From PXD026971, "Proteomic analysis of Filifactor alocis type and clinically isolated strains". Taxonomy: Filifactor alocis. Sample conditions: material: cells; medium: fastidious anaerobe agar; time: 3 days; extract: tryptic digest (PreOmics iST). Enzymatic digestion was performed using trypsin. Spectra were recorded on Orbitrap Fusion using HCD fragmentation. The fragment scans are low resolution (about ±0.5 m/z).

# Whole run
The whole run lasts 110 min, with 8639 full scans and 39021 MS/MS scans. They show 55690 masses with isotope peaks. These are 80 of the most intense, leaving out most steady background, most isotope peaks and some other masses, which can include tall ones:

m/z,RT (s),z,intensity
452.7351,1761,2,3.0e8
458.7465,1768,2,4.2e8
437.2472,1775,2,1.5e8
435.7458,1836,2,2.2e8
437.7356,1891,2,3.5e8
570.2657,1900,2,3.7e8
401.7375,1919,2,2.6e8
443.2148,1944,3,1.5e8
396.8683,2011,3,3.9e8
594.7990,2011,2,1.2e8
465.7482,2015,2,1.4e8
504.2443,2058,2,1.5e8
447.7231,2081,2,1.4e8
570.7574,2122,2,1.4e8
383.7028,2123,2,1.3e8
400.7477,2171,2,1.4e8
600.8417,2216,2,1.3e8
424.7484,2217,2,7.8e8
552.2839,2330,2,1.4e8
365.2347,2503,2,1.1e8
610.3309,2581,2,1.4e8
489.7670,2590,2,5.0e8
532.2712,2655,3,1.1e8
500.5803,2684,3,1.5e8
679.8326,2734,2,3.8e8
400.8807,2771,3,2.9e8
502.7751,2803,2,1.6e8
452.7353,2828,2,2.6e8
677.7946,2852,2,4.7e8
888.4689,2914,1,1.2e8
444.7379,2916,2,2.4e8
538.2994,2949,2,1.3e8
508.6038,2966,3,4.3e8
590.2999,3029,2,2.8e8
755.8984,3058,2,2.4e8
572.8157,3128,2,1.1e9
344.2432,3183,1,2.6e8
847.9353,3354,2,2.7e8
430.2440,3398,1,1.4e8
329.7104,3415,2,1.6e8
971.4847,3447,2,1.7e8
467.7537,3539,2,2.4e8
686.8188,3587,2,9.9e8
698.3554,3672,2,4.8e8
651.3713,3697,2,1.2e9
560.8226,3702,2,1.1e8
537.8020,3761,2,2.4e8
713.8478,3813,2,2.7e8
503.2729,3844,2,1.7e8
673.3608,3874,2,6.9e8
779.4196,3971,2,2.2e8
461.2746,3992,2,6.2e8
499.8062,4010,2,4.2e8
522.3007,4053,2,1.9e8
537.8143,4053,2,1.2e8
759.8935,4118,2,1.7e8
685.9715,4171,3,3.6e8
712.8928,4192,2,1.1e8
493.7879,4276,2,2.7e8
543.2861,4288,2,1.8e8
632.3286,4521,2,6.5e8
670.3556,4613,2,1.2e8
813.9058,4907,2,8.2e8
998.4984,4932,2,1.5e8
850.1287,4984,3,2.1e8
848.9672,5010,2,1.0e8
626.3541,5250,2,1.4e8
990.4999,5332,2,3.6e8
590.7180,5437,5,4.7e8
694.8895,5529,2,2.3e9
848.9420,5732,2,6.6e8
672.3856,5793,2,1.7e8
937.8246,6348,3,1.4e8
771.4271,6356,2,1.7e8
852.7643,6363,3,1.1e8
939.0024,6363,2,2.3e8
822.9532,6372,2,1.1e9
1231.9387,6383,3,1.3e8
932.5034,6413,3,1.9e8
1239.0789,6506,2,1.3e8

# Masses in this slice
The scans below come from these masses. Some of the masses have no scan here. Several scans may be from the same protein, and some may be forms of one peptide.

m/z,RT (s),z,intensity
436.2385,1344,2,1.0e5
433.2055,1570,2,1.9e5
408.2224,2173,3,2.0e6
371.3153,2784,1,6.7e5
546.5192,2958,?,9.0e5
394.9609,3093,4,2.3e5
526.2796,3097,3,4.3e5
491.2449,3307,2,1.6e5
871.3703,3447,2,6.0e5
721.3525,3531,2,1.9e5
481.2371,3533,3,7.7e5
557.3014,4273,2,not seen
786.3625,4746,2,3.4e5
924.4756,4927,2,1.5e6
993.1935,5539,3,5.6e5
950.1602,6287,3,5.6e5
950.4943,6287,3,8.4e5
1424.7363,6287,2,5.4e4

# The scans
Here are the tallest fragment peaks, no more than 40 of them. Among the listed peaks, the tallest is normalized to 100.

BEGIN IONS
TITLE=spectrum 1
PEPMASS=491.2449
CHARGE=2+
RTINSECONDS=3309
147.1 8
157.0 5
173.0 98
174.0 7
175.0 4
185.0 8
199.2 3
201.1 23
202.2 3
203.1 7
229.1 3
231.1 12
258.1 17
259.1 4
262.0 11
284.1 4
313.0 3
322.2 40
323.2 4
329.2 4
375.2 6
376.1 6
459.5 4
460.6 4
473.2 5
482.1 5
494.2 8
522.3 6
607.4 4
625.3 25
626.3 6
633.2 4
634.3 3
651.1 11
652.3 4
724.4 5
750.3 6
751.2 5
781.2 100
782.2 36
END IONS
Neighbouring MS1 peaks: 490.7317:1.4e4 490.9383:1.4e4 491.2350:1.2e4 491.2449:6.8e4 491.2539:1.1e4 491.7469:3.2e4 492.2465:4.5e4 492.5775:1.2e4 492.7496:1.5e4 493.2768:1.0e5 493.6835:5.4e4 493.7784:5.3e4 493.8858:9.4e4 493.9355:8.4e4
First choice: TVGVMGDFR
Conf.: near certain, 99%
Matched peaks: 157.0: y1-H2O, 173.0: a2, 201.1: b2, 258.1: b3, 322.2: y2, 329.2: a4, 494.2: y4, 625.3: y5, 626.3: y5 M+1, 724.4: y6, 781.2: y7, 782.2: y7 M+1

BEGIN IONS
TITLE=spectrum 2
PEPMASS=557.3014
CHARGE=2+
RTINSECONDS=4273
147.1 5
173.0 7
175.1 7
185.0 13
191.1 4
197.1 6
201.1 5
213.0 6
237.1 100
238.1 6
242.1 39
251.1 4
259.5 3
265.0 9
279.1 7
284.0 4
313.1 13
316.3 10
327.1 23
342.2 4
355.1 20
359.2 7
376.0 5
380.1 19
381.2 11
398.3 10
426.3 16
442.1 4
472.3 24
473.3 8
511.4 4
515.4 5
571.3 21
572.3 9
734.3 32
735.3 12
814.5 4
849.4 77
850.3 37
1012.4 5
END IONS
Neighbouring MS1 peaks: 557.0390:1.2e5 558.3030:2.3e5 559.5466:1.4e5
First choice: TYDYVLALR
Conf.: near certain, 99%
Matched peaks: 175.1: y1, 237.1: a2, 265.0: b2, 342.2: y3-NH3, 359.2: y3, 380.1: b3, 472.3: y4, 473.3: y4 M+1, 571.3: y5, 572.3: y5 M+1, 734.3: y6, 735.3: y6 M+1, 849.4: y7, 850.3: y7 M+1, 1012.4: y8

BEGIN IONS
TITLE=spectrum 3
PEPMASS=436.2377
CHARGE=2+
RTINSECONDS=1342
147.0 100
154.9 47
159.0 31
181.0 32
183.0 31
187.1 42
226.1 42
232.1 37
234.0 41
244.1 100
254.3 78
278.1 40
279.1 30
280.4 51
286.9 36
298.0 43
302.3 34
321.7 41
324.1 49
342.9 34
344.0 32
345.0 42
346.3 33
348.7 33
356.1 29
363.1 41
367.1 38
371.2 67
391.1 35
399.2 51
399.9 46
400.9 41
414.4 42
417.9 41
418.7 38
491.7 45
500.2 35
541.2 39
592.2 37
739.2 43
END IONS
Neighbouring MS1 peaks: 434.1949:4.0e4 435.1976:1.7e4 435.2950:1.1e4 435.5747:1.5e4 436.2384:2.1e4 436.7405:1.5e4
First choice: no reliable match

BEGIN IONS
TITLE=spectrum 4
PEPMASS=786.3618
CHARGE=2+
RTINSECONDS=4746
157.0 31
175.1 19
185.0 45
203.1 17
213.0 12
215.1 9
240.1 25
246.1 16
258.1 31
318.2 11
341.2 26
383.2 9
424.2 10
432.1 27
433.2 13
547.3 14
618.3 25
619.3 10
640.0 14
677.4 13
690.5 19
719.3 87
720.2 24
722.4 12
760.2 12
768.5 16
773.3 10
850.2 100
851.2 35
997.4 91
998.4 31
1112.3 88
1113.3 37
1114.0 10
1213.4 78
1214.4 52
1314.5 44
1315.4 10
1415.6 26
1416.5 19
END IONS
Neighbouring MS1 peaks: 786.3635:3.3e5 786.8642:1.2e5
First choice: GVTTTDFMTADWAR
Conf.: near certain, 99%
Matched peaks: 157.0: b2, 175.1: y1, 240.1: b3-H2O, 246.1: y2, 258.1: b3, 341.2: b4-H2O, 432.1: y3, 547.3: y4 or a6, 618.3: y5, 619.3: y5 M+1, 719.3: y6, 720.2: y6 M+1, 722.4: b7, 850.2: y7, 851.2: y7 M+1, 997.4: y8, 998.4: y8 M+1, 1112.3: y9, 1113.3: y9 M+1, 1213.4: y10, 1214.4: y10 M+1, 1314.5: y11, 1315.4: y11 M+1, 1415.6: y12, 1416.5: y12 M+1

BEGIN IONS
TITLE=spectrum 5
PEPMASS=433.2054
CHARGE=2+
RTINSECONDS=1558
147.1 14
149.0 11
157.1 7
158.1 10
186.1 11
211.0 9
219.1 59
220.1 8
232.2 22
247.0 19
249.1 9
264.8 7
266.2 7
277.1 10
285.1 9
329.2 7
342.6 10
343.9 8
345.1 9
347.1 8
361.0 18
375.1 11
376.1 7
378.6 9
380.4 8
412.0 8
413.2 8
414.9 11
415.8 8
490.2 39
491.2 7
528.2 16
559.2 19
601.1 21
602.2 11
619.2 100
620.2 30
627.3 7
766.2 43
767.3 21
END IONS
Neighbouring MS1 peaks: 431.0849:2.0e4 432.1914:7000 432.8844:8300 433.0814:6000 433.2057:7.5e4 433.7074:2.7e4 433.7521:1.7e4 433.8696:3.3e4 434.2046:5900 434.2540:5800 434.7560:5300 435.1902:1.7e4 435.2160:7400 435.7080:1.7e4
First choice: VFEEEGR
Conf.: near certain, 99%
Matched peaks: 157.1: y1-H2O, 158.1: y1-NH3, 219.1: a2, 232.2: y2, 247.0: b2, 361.0: y3, 490.2: y4, 491.2: y4 M+1, 601.1: y5-H2O, 602.2: y5-H2O M+1, 619.2: y5, 620.2: y5 M+1, 766.2: y6, 767.3: y6 M+1

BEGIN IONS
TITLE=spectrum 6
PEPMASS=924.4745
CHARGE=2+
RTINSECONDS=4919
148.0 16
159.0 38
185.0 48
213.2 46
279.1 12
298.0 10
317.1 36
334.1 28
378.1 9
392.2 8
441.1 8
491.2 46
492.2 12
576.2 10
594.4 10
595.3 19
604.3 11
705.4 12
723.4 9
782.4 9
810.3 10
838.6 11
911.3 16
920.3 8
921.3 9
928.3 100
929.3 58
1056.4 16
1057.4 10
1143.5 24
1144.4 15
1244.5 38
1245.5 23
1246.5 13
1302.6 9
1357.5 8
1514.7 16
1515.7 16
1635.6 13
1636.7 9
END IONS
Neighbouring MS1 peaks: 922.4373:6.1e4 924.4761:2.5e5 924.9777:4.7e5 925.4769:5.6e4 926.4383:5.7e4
First choice: IVYDITSKPPGTIEWE
Conf.: near certain, 99%
Matched peaks: 148.0: y1, 159.0: immonium W, 185.0: a2, 213.2: b2, 317.1: y2-NH3, 334.1: y2, 491.2: b4, 492.2: b4 M+1, 576.2: y4, 604.3: b5, 705.4: b6, 920.3: b8, 928.3: y8, 929.3: y8 M+1, 1056.4: y9, 1057.4: y9 M+1, 1143.5: y10, 1144.4: y10 M+1, 1244.5: y11, 1245.5: y11 M+1, 1357.5: y12, 1514.7: b14, 1515.7: b14 M+1, 1635.6: y14, 1636.7: y14 M+1

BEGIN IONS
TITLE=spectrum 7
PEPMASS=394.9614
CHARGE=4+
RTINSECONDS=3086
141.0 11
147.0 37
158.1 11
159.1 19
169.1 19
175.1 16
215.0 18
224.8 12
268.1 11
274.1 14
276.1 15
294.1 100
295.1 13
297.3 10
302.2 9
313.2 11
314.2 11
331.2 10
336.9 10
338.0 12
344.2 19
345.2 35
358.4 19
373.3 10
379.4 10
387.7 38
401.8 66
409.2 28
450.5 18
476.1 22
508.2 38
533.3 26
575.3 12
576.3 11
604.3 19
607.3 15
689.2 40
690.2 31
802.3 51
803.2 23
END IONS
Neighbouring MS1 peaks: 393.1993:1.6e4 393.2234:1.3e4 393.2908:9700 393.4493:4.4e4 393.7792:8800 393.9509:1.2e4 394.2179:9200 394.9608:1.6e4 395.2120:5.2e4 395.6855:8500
First choice: SHHNVGGLPAVVDFK
Conf.: near certain, 99%
Matched peaks: 147.0: y1, 276.1: y2-H2O, 294.1: y2, 345.2: b7++, 401.8: b8++, 409.2: y3, 450.5: b9++, 476.1: b4, 508.2: y4, 575.3: b5, 604.3: a6, 607.3: y5, 689.2: b7, 802.3: b8, 803.2: b8 M+1

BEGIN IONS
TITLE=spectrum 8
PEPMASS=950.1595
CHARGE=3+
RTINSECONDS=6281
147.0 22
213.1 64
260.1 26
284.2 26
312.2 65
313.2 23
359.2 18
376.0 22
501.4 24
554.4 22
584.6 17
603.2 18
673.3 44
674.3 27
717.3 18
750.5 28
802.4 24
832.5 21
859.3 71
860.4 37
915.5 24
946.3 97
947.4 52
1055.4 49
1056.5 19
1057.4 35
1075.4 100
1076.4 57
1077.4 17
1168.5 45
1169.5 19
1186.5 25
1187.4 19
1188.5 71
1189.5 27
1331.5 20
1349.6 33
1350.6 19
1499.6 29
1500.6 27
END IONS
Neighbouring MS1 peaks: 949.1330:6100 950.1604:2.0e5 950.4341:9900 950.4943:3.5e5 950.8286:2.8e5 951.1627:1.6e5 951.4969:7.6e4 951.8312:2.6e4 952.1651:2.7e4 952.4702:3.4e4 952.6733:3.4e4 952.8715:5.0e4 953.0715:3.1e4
First choice: IGAVDFLAQGTIYPDVIESGEGDAAVIK
Conf.: near certain, 99%
Matched peaks: 147.0: y1, 260.1: y2, 359.2: y3, 501.4: y5, 603.2: b6, 673.3: y7, 750.5: y15++, 802.4: y8, 859.3: y9, 860.4: y9 M+1, 915.5: b9, 946.3: y10, 947.4: y10 M+1, 1055.4: b11-H2O, 1057.4: y11-H2O, 1075.4: y11, 1076.4: y11 M+1, 1168.5: b12-H2O, 1186.5: b12, 1187.4: b12 M+1, 1188.5: y12, 1189.5: y12 M+1, 1331.5: b13-H2O, 1349.6: b13, 1350.6: b13 M+1, 1499.6: y15, 1500.6: y15 M+1

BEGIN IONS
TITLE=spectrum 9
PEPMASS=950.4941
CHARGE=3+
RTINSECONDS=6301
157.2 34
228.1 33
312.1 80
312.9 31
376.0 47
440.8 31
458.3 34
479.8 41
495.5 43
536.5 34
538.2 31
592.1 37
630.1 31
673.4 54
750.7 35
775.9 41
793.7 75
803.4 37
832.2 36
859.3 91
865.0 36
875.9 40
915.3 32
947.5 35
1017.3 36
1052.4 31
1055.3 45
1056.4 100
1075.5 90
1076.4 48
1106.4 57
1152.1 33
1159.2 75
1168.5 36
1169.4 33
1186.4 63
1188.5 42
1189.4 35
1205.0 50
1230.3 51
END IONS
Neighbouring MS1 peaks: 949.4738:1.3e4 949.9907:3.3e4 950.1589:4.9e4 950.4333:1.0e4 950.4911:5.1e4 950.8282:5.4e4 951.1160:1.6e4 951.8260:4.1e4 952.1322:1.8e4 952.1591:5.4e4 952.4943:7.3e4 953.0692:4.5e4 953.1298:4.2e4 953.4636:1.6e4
First choice: IGAVDFLAQGTIYPDVIESGEGDAAVIK picked at isotope +1
Conf.: very likely, 90%
Matched peaks: 673.4: y7, 750.7: y15++, 832.2: y16++, 859.3: y9, 915.3: b9, 1075.5: y11, 1076.4: y11 M+1, 1186.4: b12, 1188.5: y12, 1189.4: y12 M+1

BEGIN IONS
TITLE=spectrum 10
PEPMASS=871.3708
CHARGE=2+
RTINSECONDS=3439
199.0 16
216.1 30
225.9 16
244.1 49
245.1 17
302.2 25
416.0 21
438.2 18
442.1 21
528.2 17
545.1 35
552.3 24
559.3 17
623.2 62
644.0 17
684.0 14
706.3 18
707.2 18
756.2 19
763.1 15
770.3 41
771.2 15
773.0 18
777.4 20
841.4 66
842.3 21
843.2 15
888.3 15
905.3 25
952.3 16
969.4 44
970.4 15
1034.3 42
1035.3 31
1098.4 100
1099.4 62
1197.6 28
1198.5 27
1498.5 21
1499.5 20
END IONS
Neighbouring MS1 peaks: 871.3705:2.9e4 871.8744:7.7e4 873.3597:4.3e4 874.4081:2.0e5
First choice: NEGDEVEQAFANSGM(+15.99)K
Conf.: near certain, 99%
Matched peaks: 216.1: a2, 225.9: b2-H2O, 244.1: b2, 416.0: b4, 438.2: y4, 528.2: b5-NH3, 545.1: b5, 552.3: y5, 623.2: y6, 644.0: b6, 756.2: b7-NH3, 770.3: y7, 771.2: y7 M+1, 773.0: b7, 841.4: y8, 842.3: y8 M+1, 952.3: y9-NH3, 969.4: y9, 970.4: y9 M+1, 1098.4: y10, 1099.4: y10 M+1, 1197.6: y11, 1498.5: y14, 1499.5: y14 M+1

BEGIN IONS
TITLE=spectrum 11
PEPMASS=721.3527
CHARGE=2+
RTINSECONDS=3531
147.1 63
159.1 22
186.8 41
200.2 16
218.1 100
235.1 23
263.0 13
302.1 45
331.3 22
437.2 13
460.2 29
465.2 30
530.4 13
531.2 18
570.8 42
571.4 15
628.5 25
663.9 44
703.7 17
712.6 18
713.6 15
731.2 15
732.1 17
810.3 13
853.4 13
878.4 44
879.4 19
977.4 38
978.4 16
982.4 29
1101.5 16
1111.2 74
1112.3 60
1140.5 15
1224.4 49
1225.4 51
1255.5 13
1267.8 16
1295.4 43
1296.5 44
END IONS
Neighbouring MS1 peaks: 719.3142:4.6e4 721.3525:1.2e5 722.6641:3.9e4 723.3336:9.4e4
First choice: DADYVFRDEIAK
Conf.: near certain, 99%
Matched peaks: 147.1: y1, 159.1: a2, 186.8: b2, 200.2: y2-H2O, 218.1: y2, 302.1: b3, 331.3: y3, 437.2: a4, 460.2: y4, 465.2: b4, 570.8: y9++, 628.5: y10++, 663.9: y11++, 712.6: prec-H2O++, 731.2: y6, 878.4: y7, 879.4: y7 M+1, 977.4: y8, 978.4: y8 M+1, 982.4: b8, 1111.2: b9, 1112.3: b9 M+1, 1140.5: y9, 1224.4: b10, 1255.5: y10, 1295.4: b11, 1296.5: b11 M+1

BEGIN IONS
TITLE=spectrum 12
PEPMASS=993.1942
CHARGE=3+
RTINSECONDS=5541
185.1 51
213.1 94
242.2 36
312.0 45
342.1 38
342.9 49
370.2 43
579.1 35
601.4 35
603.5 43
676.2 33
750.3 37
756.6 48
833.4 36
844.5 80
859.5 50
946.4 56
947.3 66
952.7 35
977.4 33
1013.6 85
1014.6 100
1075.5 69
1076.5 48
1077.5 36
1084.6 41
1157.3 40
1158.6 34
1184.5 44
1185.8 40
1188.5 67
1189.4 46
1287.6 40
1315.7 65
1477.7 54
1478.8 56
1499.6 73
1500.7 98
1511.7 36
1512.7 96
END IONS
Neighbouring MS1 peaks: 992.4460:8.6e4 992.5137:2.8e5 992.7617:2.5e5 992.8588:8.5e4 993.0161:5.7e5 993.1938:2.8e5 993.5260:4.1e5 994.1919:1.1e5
First choice: KIGAVDFLAQGTIYPDVIESGEGDAAVIK picked at isotope +1
Conf.: very likely, 90%
Matched peaks: 242.2: b2, 370.2: b4, 601.4: b12++, 750.3: y15++, 844.5: b8, 859.5: y9, 946.4: y10, 1075.5: y11, 1076.5: y11 M+1, 1188.5: y12, 1189.4: y12 M+1, 1287.6: y13, 1477.7: b14, 1478.8: b14 M+1, 1499.6: y15

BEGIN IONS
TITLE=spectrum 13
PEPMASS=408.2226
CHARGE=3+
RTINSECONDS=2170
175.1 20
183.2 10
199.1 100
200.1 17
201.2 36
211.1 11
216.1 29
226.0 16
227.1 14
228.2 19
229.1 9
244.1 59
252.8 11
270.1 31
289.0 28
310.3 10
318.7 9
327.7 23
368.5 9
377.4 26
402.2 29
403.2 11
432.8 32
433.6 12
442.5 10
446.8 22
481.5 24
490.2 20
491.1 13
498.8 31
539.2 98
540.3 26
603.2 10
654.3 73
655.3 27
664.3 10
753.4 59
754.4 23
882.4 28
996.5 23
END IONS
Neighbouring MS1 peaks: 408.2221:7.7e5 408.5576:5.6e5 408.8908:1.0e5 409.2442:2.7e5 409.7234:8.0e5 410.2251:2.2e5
First choice: IINEVDHINR
Conf.: near certain, 99%
Matched peaks: 175.1: y1, 199.1: a2, 270.1: y4++, 289.0: y2, 318.7: y5-H2O++, 327.7: y5++, 377.4: y6++, 402.2: y3, 403.2: y3 M+1, 432.8: y7-H2O++, 498.8: y8++, 539.2: y4, 540.3: y4 M+1, 654.3: y5, 655.3: y5 M+1, 753.4: y6, 754.4: y6 M+1, 882.4: y7, 996.5: y8

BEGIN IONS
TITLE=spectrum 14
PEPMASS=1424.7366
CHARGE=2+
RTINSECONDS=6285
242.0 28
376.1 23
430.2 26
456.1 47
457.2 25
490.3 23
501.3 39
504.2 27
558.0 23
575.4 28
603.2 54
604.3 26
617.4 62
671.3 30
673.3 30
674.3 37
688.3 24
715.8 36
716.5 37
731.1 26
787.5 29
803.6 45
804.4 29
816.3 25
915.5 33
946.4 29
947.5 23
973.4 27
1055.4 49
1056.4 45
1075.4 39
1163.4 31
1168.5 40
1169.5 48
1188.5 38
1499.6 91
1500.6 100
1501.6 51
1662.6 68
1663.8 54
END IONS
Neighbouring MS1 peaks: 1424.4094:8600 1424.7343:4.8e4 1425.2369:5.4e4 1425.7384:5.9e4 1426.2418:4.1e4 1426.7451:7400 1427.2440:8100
Same neutral mass as scan 8, at another charge and at about the same time. The peaks in common include that scan's b6, b9, y5, y7, y10, y11, y12 and y15.
First choice: IGAVDFLAQGTIYPDVIESGEGDAAVIK
Conf.: near certain, 99%
Matched peaks: 242.0: b3, 430.2: y4, 456.1: b5, 501.3: y5, 603.2: b6, 604.3: b6 M+1, 673.3: y7, 688.3: a7, 716.5: b7, 787.5: b8, 915.5: b9, 946.4: y10, 947.5: y10 M+1, 1055.4: b11-H2O, 1075.4: y11, 1168.5: b12-H2O, 1169.5: b12-NH3, 1188.5: y12, 1499.6: y15, 1500.6: y15 M+1, 1662.6: y16

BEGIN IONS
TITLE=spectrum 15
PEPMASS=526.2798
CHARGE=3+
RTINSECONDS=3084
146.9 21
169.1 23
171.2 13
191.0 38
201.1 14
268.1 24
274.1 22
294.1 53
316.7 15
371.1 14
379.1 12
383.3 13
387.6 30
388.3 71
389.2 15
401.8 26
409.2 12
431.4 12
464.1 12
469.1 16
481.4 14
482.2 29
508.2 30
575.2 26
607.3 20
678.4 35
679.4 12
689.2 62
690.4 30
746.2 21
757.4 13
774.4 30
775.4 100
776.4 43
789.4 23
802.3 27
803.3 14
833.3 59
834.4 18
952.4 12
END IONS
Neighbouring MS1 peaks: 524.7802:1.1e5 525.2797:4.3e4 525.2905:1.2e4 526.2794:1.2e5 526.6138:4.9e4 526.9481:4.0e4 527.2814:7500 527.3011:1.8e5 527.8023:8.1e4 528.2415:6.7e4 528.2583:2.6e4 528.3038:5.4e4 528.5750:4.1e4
Same neutral mass as scan 7, at another charge and at about the same time. Shared peaks include scan 7's b7, b8, b8++, y1, y2, y3, y4 and y5.
First choice: SHHNVGGLPAVVDFK
Conf.: near certain, 99%
Matched peaks: 146.9: y1, 268.1: b8+++, 294.1: y2, 316.7: b6++, 379.1: y7-H2O++, 388.3: y7++, 401.8: b8++, 409.2: y3, 508.2: y4, 575.2: b5, 607.3: y5, 678.4: y6, 679.4: y6 M+1, 689.2: b7, 690.4: b7 M+1, 757.4: y7-H2O, 775.4: y7, 776.4: y7 M+1, 802.3: b8, 803.3: b8 M+1, 952.4: b10-H2O

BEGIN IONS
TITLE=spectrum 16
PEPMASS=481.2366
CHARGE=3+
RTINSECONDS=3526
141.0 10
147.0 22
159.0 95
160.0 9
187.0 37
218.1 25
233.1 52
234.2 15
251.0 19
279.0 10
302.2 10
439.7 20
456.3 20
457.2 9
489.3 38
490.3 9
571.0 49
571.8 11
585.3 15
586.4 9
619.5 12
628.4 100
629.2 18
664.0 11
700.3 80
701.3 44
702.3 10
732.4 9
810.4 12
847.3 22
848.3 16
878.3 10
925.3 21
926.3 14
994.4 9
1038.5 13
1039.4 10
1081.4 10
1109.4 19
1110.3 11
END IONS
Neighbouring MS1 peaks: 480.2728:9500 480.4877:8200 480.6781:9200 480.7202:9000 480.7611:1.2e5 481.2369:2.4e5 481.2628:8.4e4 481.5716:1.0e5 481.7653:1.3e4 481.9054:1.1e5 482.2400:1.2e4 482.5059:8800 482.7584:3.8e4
Same neutral mass as scan 11, at another charge and at about the same time. Recurring here: that scan's b2, b3, y1, y2, y7, y9++, y10++ and y11++.
First choice: DADYVFRDEIAK
Conf.: near certain, 99%
Matched peaks: 147.0: y1, 159.0: a2, 187.0: b2, 218.1: y2, 233.1: b4++, 302.2: b3, 439.7: y7++, 489.3: y8++, 571.0: y9++, 619.5: y10-H2O++, 628.4: y10++, 664.0: y11++, 878.3: y7

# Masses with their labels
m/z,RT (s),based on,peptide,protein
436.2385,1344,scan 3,unknown,-
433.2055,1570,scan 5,VFEEEGR,guaA
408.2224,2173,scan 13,IINEVDHINR,guaA
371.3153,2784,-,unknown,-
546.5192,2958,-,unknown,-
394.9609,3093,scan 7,SHHNVGGLPAVVDFK,guaA
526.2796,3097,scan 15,SHHNVGGLPAVVDFK,guaA
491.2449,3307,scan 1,TVGVMGDFR,guaA
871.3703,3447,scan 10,NEGDEVEQAFANSGM(+15.99)K,guaA
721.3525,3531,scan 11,DADYVFRDEIAK,guaA
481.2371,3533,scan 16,DADYVFRDEIAK,guaA
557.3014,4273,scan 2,TYDYVLALR,guaA
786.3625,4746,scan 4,GVTTTDFMTADWAR,guaA
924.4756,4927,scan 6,IVYDITSKPPGTIEWE,guaA
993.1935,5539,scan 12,KIGAVDFLAQGTIYPDVIESGEGDAAVIK picked at isotope +1,guaA
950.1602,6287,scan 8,IGAVDFLAQGTIYPDVIESGEGDAAVIK,guaA
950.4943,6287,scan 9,IGAVDFLAQGTIYPDVIESGEGDAAVIK picked at isotope +1,guaA
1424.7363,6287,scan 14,IGAVDFLAQGTIYPDVIESGEGDAAVIK,guaA

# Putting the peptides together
- Scans 1, 2, 4, 5, 6, 7, 8, 9, 10, 11, 12, 13, 14, 15 and 16: 11 peptides of GMP synthase [glutamine-hydrolyzing] (guaA, D6GQT5). These scans cover residues 256-271, 305-355, 411-422, 441-472 and 485-510 of its 510 residues.